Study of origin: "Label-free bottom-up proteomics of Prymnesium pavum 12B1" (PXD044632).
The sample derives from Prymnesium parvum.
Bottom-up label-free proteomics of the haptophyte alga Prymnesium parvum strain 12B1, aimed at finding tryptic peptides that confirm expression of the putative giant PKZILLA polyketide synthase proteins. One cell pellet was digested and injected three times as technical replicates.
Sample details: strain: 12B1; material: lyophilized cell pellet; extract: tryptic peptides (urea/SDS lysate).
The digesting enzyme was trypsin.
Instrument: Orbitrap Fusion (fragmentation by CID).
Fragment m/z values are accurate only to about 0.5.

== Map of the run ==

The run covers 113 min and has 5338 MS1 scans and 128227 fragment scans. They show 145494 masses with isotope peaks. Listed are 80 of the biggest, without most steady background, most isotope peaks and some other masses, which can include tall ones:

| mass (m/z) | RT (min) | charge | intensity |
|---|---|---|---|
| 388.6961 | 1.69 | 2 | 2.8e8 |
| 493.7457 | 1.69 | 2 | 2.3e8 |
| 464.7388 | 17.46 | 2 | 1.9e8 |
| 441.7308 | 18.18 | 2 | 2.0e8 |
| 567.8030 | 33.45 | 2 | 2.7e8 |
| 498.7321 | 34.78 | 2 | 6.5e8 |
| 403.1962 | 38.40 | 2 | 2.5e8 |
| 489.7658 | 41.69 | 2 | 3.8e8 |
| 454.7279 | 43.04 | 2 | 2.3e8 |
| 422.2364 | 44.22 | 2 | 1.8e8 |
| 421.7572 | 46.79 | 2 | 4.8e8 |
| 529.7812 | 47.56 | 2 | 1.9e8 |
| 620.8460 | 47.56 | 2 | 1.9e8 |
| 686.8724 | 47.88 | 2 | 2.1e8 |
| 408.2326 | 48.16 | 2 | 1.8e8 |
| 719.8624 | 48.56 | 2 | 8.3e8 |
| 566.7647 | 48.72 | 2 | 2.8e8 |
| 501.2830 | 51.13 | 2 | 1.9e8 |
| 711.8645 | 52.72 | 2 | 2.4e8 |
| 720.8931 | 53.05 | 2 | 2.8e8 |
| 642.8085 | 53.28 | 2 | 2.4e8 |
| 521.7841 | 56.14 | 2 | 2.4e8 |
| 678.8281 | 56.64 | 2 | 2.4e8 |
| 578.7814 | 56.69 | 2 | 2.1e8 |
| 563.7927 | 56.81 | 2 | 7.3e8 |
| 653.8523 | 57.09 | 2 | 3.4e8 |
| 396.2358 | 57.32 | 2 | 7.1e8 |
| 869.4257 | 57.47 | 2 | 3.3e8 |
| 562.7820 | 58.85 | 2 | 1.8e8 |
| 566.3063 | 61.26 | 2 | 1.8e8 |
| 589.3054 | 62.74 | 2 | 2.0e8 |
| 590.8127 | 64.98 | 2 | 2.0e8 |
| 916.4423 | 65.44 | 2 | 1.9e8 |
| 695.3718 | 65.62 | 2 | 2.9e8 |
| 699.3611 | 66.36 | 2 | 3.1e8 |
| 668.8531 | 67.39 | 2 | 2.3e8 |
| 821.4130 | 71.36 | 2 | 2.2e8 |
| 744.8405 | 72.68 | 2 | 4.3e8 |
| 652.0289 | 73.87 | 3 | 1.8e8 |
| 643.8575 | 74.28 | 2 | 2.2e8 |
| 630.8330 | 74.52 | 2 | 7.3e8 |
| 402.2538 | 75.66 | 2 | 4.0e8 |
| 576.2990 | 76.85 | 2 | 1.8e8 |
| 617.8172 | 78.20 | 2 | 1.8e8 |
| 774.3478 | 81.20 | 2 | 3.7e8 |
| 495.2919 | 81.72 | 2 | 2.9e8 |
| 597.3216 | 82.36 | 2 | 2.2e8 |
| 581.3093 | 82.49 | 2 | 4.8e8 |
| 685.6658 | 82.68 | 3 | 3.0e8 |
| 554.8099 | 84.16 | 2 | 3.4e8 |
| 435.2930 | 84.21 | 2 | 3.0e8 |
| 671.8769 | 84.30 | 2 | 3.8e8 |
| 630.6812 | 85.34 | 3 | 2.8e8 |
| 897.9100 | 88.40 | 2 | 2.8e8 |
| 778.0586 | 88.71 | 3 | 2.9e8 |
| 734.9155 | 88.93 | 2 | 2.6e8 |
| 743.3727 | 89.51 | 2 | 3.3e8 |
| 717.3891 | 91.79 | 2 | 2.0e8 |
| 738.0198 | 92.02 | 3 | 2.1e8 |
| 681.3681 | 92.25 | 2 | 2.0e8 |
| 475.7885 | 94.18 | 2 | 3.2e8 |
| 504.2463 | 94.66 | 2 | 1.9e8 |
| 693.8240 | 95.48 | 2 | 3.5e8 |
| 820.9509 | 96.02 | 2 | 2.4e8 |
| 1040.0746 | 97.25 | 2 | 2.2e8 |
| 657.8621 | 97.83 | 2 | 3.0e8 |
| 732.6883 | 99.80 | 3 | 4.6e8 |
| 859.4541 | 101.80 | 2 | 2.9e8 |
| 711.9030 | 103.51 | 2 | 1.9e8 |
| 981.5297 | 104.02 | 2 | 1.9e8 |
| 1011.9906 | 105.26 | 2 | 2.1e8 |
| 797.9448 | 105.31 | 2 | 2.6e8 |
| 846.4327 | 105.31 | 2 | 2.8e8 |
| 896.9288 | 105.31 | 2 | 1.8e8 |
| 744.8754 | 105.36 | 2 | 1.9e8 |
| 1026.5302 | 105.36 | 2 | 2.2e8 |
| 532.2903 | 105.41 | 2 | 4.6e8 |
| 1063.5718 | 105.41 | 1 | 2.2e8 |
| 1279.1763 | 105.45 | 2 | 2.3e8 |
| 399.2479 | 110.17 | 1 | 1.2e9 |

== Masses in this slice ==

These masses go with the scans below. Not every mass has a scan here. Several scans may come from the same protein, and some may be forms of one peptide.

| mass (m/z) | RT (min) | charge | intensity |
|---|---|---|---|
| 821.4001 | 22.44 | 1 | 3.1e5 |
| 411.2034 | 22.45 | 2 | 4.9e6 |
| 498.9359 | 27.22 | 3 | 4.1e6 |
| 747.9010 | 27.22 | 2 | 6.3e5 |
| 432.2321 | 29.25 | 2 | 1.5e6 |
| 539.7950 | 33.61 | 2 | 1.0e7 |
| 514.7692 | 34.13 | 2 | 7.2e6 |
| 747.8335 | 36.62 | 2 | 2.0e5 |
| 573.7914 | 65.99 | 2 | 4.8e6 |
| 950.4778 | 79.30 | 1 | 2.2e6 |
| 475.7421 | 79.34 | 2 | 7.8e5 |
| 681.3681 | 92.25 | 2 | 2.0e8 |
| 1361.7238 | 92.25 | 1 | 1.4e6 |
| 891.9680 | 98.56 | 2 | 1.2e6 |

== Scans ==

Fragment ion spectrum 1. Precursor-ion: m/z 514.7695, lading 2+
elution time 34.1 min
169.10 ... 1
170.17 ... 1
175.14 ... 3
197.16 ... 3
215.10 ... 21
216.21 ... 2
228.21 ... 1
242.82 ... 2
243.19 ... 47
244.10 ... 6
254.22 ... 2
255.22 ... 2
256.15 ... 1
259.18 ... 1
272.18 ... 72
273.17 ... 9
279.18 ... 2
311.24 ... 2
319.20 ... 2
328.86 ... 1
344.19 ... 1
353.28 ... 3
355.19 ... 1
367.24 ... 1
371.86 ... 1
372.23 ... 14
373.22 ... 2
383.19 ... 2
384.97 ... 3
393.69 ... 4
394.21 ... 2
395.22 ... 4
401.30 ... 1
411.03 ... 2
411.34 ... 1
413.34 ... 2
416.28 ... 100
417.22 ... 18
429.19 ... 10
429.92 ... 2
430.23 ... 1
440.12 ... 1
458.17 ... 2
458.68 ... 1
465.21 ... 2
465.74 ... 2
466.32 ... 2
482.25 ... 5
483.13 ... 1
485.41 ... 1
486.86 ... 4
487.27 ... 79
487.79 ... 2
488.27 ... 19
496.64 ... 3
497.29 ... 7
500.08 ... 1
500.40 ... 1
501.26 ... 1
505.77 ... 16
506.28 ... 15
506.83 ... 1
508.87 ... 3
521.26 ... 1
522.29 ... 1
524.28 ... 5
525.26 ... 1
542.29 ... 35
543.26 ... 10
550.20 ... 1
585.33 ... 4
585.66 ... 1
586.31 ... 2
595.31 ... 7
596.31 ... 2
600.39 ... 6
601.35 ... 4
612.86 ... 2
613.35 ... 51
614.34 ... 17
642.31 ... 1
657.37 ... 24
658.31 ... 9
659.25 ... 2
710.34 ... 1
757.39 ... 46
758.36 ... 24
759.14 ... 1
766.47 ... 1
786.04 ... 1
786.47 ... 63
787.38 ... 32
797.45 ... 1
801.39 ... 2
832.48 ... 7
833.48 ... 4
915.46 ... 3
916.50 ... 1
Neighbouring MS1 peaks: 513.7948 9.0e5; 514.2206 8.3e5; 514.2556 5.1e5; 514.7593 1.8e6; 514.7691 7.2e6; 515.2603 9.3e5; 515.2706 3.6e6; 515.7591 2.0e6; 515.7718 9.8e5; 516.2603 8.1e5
Assignment: IEEGLAPSGR, confident
Source protein: Adenylosuccinate synthetase (AB1Y20_022630, A0AB34JHJ6)
Marked peaks: {"y(1)": 175.14, "y(4)": 416.28, "y(5)": 487.27, "y(6)": 600.39, "y(7)": 657.37, "y(8)": 786.47, "y(9)": 915.46, "b(2)": 243.19, "b(3)": 372.23, "b(4)": 429.19, "b(5)": 542.29, "b(6)": 613.35, "b(5)-H2O": 524.28, "b(6)-H2O": 595.31, "a(6)": 585.33, "a(2) or y(2)-NH3": 215.10, "prec-H2O++": 505.77, "b(3) iso1": 373.22, "y(4) iso1": 417.22, "b(5)-H2O iso1": 525.26, "b(5) iso1": 543.26, "b(6)-H2O iso1": 596.31, "b(6) iso1": 614.34, "y(7) iso1": 658.31, "y(8) iso1": 787.38, "y(9) iso1": 916.50}

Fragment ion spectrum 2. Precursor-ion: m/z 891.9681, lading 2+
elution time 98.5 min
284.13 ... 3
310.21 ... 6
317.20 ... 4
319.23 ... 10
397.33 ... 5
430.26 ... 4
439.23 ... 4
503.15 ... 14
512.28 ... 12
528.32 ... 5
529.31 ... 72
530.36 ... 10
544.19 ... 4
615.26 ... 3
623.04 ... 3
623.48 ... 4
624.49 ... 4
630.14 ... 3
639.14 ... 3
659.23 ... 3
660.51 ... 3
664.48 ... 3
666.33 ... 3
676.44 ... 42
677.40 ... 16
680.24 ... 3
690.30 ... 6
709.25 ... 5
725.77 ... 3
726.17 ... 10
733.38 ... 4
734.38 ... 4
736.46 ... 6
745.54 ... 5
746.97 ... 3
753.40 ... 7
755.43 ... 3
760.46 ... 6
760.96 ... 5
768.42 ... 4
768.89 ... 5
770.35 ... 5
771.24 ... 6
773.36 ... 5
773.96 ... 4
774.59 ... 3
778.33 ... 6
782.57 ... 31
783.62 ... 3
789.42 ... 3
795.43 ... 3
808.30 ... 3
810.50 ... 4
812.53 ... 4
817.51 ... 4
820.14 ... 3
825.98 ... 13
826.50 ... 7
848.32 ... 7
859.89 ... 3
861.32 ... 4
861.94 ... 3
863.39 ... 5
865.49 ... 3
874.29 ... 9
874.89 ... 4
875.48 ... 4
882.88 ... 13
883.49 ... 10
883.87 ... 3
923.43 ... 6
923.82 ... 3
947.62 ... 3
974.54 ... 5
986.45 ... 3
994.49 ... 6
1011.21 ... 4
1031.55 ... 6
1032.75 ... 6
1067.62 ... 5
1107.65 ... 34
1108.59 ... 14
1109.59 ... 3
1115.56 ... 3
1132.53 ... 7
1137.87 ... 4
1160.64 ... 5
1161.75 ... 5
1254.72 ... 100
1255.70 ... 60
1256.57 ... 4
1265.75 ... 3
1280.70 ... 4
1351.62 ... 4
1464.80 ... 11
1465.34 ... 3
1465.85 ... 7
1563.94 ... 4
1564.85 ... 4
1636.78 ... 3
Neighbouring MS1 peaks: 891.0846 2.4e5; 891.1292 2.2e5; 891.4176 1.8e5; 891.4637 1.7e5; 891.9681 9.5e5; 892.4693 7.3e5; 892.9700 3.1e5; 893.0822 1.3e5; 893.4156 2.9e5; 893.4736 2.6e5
Assignment: ISHTALGQDALFPIVSN, confident
Source protein: Uncharacterized protein (AB1Y20_011271, A0AB34IPY8)
Marked peaks: {"y(3)": 319.23, "y(5)": 529.31, "y(6)": 676.44, "y(7)": 789.42, "y(11)": 1160.64, "b(4)": 439.23, "b(6)": 623.48, "b(9)": 923.43, "b(10)": 994.49, "b(11)": 1107.65, "b(12)": 1254.72, "b(14)": 1464.80, "b(15)": 1563.94, "b(15)++": 782.57, "b(16)++": 825.98, "y(5)-NH3": 512.28, "y(15)-H2O": 1564.85, "a(3)": 310.21, "prec-H2O++": 882.88, "y(5) iso1": 530.36, "y(6) iso1": 677.40, "b(11) iso1": 1108.59, "b(12) iso1": 1255.70}

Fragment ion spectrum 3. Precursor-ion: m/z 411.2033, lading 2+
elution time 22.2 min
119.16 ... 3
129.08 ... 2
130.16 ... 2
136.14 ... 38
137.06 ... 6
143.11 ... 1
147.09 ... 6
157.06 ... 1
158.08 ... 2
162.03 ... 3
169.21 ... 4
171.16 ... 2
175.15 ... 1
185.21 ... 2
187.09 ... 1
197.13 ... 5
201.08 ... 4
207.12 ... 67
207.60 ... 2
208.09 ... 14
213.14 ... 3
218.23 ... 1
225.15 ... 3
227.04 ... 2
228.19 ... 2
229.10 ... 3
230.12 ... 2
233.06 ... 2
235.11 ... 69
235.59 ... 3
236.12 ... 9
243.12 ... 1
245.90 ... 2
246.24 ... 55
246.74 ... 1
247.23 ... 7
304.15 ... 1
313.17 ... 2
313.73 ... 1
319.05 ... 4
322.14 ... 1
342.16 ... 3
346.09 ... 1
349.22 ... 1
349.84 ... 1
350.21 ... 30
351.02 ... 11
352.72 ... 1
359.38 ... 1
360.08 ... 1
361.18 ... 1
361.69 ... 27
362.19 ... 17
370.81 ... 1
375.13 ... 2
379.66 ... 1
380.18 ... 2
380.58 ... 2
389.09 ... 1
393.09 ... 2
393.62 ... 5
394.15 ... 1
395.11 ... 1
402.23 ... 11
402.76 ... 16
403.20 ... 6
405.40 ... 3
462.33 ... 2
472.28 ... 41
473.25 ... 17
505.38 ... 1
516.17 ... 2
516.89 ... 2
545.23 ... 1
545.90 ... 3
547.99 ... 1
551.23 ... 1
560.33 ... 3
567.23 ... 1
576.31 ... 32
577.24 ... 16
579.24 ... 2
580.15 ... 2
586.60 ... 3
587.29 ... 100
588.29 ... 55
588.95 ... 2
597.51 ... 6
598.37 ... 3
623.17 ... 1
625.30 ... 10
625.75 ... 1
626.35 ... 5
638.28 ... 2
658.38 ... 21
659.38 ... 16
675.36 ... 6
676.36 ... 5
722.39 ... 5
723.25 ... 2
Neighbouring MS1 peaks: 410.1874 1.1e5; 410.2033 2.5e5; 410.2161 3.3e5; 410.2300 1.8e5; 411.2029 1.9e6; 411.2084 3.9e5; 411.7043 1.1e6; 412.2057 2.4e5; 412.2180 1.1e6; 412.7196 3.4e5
Assignment: YADPEVK, confident
Source protein: Uncharacterized protein (AB1Y20_011271, A0AB34IPY8)
Marked peaks: {"y(1)": 147.09, "y(2)": 246.24, "y(3)": 375.13, "y(4)": 472.28, "y(5)": 587.29, "y(6)": 658.38, "b(2)": 235.11, "b(3)": 350.21, "b(5)": 576.31, "b(6)": 675.36, "y(1)-H2O": 129.08, "y(1)-NH3": 130.16, "y(2)-NH3": 229.10, "a(2)": 207.12, "prec-H2O++": 402.23, "b(3) iso1": 351.02, "y(4) iso1": 473.25}

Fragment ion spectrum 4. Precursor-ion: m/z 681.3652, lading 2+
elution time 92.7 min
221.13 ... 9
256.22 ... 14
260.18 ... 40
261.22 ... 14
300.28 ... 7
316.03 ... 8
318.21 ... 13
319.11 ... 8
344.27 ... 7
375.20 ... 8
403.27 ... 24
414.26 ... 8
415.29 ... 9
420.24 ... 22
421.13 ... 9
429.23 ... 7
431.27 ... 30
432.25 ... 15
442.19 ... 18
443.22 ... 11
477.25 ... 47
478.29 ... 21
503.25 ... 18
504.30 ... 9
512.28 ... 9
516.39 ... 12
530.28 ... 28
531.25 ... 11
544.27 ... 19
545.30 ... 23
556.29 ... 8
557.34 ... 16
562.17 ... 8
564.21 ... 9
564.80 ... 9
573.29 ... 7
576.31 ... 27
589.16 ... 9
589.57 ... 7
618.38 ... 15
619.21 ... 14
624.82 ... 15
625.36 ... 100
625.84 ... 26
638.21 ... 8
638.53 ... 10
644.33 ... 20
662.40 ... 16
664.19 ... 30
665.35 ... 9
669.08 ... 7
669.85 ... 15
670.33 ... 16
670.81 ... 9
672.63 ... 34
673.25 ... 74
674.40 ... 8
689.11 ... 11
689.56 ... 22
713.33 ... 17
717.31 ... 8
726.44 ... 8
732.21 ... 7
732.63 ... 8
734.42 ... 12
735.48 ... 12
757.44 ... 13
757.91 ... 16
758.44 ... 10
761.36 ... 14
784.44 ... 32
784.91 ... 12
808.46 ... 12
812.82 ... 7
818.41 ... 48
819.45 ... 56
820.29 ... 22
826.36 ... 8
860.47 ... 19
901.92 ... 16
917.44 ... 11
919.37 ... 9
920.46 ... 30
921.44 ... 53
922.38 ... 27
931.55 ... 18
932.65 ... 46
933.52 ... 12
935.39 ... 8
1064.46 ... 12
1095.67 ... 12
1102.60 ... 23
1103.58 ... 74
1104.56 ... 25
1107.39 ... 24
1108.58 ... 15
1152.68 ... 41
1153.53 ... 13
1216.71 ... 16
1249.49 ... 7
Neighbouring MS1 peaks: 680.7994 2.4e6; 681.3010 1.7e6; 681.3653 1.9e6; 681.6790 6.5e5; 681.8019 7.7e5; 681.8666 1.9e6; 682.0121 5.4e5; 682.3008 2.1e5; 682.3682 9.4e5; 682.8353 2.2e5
Assignment: LPGYLSLDQDLK, probable
Source protein: Uncharacterized protein (AB1Y20_011271, A0AB34IPY8)
Marked peaks: {"y(2)": 260.18, "y(3)": 375.20, "y(4)": 503.25, "y(5)": 618.38, "y(7)": 818.41, "y(8)": 931.55, "b(4)": 431.27, "b(5)": 544.27, "b(10)": 1102.60, "b(7)-H2O": 726.44, "a(4)": 403.27, "a(5)": 516.39, "prec-H2O++": 672.63, "prec-NH3++": 673.25}

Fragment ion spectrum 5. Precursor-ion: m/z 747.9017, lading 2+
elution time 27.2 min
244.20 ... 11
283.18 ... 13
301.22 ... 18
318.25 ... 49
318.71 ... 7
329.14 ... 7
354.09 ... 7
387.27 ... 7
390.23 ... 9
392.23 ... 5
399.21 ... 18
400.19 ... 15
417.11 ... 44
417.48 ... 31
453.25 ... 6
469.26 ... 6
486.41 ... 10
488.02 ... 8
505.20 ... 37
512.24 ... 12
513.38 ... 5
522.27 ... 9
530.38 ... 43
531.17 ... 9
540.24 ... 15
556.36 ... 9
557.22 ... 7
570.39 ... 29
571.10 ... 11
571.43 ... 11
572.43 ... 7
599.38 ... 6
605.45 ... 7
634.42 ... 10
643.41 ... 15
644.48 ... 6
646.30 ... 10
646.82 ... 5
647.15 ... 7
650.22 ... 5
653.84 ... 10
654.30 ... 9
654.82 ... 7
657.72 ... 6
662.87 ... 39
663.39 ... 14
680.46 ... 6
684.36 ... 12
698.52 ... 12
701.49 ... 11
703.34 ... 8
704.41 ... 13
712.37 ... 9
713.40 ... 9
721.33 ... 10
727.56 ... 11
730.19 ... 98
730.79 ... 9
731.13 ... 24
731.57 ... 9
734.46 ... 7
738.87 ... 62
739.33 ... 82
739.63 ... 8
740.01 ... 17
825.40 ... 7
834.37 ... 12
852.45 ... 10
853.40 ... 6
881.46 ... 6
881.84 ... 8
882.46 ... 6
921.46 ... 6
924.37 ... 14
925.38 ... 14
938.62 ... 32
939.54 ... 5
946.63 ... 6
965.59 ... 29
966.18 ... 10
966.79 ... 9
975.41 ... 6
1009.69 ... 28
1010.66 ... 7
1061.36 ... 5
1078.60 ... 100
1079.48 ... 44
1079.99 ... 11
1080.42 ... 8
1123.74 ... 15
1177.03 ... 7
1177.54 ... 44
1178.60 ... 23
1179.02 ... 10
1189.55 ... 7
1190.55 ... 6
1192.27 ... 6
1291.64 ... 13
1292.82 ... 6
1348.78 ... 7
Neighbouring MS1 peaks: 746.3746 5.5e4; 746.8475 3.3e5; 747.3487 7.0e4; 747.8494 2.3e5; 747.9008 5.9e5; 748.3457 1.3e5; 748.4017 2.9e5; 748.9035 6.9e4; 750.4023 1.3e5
Assignment: VAGGSNAGHTIIVNGK, confident
Source protein: Adenylosuccinate synthetase (AB1Y20_022630, A0AB34JHJ6)
Marked peaks: {"y(3)": 318.25, "y(4)": 417.48, "y(5)": 530.38, "y(6)": 643.41, "y(9)": 938.62, "y(10)": 1009.69, "y(10)++": 505.20, "y(11)": 1123.74, "y(13)++": 634.42, "y(14)++": 662.87, "y(15)++": 698.52, "b(6)": 486.41, "b(10)": 852.45, "b(11)": 965.59, "b(12)": 1078.60, "b(14)": 1291.64, "b(15)": 1348.78, "y(3)-NH3": 301.22, "y(4)-H2O": 399.21, "y(7)-NH3": 727.56, "b(6)-NH3": 469.26, "b(7)-NH3": 540.24, "b(9)-NH3": 734.46, "b(10)-H2O": 834.37, "prec-H2O++": 739.33, "y(6) iso1": 644.48, "b(10) iso1": 853.40, "y(9) iso1": 939.54, "y(10) iso1": 1010.66, "b(12) iso1": 1079.48, "b(14) iso1": 1292.82}

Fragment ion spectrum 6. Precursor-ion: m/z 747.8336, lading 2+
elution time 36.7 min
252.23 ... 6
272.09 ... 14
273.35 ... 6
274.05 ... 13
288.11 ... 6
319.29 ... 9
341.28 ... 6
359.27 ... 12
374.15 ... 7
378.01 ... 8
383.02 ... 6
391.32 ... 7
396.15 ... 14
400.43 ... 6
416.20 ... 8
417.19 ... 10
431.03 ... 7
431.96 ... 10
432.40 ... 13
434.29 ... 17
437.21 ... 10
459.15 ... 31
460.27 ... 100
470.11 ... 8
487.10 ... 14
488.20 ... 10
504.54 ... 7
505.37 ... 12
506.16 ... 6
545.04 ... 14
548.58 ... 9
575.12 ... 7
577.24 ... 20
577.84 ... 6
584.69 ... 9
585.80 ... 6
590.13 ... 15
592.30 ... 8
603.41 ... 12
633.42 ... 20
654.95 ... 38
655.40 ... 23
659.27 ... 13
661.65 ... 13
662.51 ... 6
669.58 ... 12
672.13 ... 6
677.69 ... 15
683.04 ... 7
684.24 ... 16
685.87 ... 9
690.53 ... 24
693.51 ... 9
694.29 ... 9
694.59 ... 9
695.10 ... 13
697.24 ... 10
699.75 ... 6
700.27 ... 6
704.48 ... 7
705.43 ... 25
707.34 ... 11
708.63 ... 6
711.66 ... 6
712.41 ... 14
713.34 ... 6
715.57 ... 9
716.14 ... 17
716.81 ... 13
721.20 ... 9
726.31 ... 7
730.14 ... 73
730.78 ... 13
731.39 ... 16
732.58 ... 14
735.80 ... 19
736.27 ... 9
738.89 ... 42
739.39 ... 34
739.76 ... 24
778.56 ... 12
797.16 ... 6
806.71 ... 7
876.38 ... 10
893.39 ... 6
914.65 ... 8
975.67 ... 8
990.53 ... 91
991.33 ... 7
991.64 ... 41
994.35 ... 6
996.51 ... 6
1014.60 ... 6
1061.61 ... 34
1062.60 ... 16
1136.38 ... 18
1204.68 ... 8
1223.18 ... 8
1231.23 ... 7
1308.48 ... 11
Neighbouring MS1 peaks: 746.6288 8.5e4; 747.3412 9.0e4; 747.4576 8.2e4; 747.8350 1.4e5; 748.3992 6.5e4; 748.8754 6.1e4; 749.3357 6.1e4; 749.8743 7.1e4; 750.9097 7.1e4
Assignment: SVSC[+57.0215]APSTQSMSPR, confident
Source protein: Procollagen-proline 4-dioxygenase (AB1Y20_015952, A0AB34K1Z9)
Marked peaks: {"y(2)": 272.09, "y(3)": 359.27, "y(5)": 577.24, "y(6)": 705.43, "y(8)": 893.39, "y(9)": 990.53, "y(10)": 1061.61, "y(12)": 1308.48, "y(12)++": 654.95, "y(13)++": 704.48, "b(3)": 274.05, "b(4)": 434.29, "b(5)": 505.37, "b(11)": 1136.38, "y(3)-H2O": 341.28, "b(4)-H2O": 416.20, "b(5)-H2O or y(9)-H2O++": 487.10, "prec-H2O++": 738.89, "y(10) iso1": 1062.60}

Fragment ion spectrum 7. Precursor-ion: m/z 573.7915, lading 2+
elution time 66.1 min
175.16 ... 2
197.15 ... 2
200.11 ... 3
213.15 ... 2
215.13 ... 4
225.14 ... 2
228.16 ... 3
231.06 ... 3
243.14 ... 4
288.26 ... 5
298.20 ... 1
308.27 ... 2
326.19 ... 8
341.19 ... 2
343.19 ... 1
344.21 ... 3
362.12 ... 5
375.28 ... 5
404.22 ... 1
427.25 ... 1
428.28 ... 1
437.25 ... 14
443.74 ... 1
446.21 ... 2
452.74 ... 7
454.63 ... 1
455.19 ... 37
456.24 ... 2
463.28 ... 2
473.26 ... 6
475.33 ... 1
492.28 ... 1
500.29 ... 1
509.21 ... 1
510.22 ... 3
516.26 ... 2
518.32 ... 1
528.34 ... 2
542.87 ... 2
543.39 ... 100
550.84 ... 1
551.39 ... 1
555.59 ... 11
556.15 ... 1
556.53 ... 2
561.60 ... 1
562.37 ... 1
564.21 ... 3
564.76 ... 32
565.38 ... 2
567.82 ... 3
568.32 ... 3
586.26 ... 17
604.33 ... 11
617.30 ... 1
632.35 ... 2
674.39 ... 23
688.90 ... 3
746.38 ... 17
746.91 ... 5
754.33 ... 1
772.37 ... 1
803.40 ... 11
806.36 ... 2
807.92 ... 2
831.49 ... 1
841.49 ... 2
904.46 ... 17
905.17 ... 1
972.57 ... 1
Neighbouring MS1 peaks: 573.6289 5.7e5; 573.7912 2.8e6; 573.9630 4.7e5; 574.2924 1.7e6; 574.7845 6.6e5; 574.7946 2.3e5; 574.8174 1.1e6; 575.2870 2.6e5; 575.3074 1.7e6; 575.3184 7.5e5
Assignment: ELTEMPASLR, confident
Source protein: Adenylosuccinate synthetase (AB1Y20_022630, A0AB34JHJ6)
Marked peaks: {"y(2)": 288.26, "y(3)": 375.28, "y(4)": 446.21, "y(5)": 543.39, "y(6)": 674.39, "y(7)": 803.40, "y(8)": 904.46, "y(8)++": 452.74, "b(2)": 243.14, "b(3)": 344.21, "b(4)": 473.26, "b(5)": 604.33, "b(3)-H2O": 326.19, "b(4)-H2O": 455.19, "b(5)-H2O": 586.26, "a(2)": 215.13, "prec-H2O++": 564.76, "b(4)-H2O iso1": 456.24}

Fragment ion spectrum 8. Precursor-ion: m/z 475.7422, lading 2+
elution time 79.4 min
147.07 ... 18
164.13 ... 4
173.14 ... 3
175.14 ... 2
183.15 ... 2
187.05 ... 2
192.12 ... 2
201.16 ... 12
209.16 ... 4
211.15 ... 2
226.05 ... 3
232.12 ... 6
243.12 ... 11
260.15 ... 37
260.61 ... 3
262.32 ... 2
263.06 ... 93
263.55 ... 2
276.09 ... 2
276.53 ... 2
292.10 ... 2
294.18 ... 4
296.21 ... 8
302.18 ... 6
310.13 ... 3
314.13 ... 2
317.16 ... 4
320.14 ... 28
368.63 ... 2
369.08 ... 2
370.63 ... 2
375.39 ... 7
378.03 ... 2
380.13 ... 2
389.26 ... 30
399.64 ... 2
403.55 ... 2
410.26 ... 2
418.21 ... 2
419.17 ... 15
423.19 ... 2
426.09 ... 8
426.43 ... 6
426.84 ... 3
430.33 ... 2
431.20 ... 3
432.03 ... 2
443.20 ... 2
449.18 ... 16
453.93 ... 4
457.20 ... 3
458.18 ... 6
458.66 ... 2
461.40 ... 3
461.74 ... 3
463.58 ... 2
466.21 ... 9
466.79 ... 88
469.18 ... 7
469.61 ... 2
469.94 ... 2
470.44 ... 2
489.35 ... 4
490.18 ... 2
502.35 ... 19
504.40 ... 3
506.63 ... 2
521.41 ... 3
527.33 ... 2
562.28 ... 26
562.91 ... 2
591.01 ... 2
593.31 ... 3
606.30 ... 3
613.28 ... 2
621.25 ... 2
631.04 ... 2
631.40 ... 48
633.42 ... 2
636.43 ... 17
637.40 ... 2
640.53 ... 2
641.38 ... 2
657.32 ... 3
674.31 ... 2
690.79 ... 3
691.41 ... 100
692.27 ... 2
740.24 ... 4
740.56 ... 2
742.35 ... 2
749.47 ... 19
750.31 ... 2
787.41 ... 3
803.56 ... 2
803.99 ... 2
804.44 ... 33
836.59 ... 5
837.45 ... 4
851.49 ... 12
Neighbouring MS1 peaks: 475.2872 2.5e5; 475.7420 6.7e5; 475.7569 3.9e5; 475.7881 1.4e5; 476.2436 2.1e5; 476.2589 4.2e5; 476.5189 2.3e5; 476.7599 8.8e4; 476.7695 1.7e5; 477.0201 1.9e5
Assignment: [+27.9949]-YQEIEIK, probable
Source protein: Uncharacterized protein (AB1Y20_011271, A0AB34IPY8)
Marked peaks: {"y(1)": 147.07, "y(2)": 260.15, "y(3)": 389.26, "y(4)": 502.35, "y(5)": 631.40, "b(1)": 192.12, "b(2)": 320.14, "b(3)": 449.18, "b(4)": 562.28, "b(5)": 691.41, "b(6)": 804.44, "b(2)-H2O": 302.18, "b(3)-H2O": 431.20, "b(5)-NH3": 674.31, "b(6)-NH3": 787.41, "a(1)": 164.13, "prec-H2O++": 466.79, "b(5) iso1": 692.27}

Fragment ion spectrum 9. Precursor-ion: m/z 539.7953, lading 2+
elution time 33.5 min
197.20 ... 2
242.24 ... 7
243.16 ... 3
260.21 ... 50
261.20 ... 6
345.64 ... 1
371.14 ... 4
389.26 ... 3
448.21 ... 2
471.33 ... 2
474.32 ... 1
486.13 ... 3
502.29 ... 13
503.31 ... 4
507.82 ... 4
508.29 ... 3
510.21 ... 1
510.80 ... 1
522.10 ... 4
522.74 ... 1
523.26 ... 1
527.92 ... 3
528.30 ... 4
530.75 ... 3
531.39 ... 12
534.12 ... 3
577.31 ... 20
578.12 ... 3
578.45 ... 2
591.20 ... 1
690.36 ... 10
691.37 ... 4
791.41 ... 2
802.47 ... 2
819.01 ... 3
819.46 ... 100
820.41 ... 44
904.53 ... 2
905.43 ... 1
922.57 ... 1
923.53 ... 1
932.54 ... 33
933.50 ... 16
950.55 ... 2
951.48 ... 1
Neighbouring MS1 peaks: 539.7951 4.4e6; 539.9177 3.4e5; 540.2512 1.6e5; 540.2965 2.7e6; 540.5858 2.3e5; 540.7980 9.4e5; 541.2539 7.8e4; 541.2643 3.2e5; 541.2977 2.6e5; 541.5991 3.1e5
Relative to scan 8, the neutral mass is about 128.11 Da heavier. The peaks in common include that scan's y(2), y(3) and y(4). Moved by the same mass: scan 8's b(2) to 448.21 (b(3) here), b(3) to 577.31 (b(4) here), b(4) to 690.36 (b(5) here), b(5) to 819.46 (b(6) here), b(6) to 932.54 (b(7) here).
Assignment: RYQEIEIK, confident
Source protein: Uncharacterized protein (AB1Y20_011271, A0AB34IPY8)
Marked peaks: {"y(2)": 260.21, "y(3)": 389.26, "y(4)": 502.29, "b(3)": 448.21, "b(4)": 577.31, "b(5)": 690.36, "b(6)": 819.46, "b(7)": 932.54, "y(2)-H2O": 242.24, "prec-H2O++": 530.75, "y(4) iso1": 503.31, "b(4) iso1": 578.12, "b(5) iso1": 691.37, "b(6) iso1": 820.41, "b(7) iso1": 933.50}

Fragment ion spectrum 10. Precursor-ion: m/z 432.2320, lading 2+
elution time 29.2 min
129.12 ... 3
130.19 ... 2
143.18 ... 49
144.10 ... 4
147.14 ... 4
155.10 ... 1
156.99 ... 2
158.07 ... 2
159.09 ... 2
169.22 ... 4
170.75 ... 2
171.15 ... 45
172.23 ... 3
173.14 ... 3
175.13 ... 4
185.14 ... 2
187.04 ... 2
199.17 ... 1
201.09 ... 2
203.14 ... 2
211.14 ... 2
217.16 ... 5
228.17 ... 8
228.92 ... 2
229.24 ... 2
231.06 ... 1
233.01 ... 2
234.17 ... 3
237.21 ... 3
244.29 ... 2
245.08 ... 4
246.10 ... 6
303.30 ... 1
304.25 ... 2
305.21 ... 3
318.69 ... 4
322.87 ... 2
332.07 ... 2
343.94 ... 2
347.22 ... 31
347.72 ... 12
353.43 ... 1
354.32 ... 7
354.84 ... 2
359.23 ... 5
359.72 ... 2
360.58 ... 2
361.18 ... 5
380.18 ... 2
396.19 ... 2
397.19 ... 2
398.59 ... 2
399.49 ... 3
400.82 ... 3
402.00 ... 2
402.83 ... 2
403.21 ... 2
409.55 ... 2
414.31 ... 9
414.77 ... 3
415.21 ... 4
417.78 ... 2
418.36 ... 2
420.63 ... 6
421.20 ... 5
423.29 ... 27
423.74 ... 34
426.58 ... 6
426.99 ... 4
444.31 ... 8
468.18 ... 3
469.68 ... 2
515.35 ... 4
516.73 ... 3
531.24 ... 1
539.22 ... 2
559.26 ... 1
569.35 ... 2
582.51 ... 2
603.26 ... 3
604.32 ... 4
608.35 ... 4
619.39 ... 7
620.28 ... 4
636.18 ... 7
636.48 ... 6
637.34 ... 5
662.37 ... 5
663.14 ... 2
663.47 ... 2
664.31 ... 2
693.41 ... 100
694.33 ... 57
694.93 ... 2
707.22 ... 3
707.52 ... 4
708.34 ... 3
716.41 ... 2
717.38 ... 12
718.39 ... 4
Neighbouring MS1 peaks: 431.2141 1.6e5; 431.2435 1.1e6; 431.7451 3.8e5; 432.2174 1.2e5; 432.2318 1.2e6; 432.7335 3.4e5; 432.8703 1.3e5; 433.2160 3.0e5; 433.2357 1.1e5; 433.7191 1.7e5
Assignment: GIGPAYASK, confident
Source protein: Adenylosuccinate synthetase (AB1Y20_022630, A0AB34JHJ6)
Marked peaks: {"y(1)": 147.14, "y(2)": 234.17, "y(3)": 305.21, "y(4)": 468.18, "y(7)": 693.41, "y(7)++": 347.22, "b(2)": 171.15, "b(3)": 228.17, "b(8)": 717.38, "y(1)-H2O": 129.12, "y(2)-NH3": 217.16, "y(6)-NH3": 619.39, "a(2)": 143.18, "prec-H2O++": 423.29, "y(6)-NH3 iso1": 620.28, "y(7) iso1": 694.33, "b(8) iso1": 718.39}

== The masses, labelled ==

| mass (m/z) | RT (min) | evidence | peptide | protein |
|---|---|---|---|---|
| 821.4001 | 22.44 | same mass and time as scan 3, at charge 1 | YADPEVK | Uncharacterized protein (A0AB34IPY8) |
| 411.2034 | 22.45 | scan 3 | YADPEVK | Uncharacterized protein (A0AB34IPY8) |
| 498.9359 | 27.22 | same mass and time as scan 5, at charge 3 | VAGGSNAGHTIIVNGK | Adenylosuccinate synthetase (A0AB34JHJ6) |
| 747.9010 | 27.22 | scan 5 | VAGGSNAGHTIIVNGK | Adenylosuccinate synthetase (A0AB34JHJ6) |
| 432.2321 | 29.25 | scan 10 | GIGPAYASK | Adenylosuccinate synthetase (A0AB34JHJ6) |
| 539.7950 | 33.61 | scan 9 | RYQEIEIK | Uncharacterized protein (A0AB34IPY8) |
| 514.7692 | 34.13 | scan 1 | IEEGLAPSGR | Adenylosuccinate synthetase (A0AB34JHJ6) |
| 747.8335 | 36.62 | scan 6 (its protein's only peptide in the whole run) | SVSC[+57.0215]APSTQSMSPR | Procollagen-proline 4-dioxygenase (A0AB34K1Z9) (rests on one peptide) |
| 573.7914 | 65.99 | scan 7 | ELTEMPASLR | Adenylosuccinate synthetase (A0AB34JHJ6) |
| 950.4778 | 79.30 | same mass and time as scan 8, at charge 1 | [+27.9949]-YQEIEIK | Uncharacterized protein (A0AB34IPY8) |
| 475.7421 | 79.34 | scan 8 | [+27.9949]-YQEIEIK | Uncharacterized protein (A0AB34IPY8) |
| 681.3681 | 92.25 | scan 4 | LPGYLSLDQDLK | Uncharacterized protein (A0AB34IPY8) |
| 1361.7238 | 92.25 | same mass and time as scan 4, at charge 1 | LPGYLSLDQDLK | Uncharacterized protein (A0AB34IPY8) |
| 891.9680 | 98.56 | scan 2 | ISHTALGQDALFPIVSN | Uncharacterized protein (A0AB34IPY8) |

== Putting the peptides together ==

- Scans 1, 5, 7 and 10: 4 peptides of Adenylosuccinate synthetase (AB1Y20_022630, A0AB34JHJ6). These scans cover residues 52-61, 92-107, 191-199 and 411-420 of its 482 residues.
- Scans 2, 3, 4, 8 and 9: 5 peptides of Uncharacterized protein (AB1Y20_011271, A0AB34IPY8). These scans cover residues 132-139, 160-171, 228-234 and 256-272 of its 272 residues.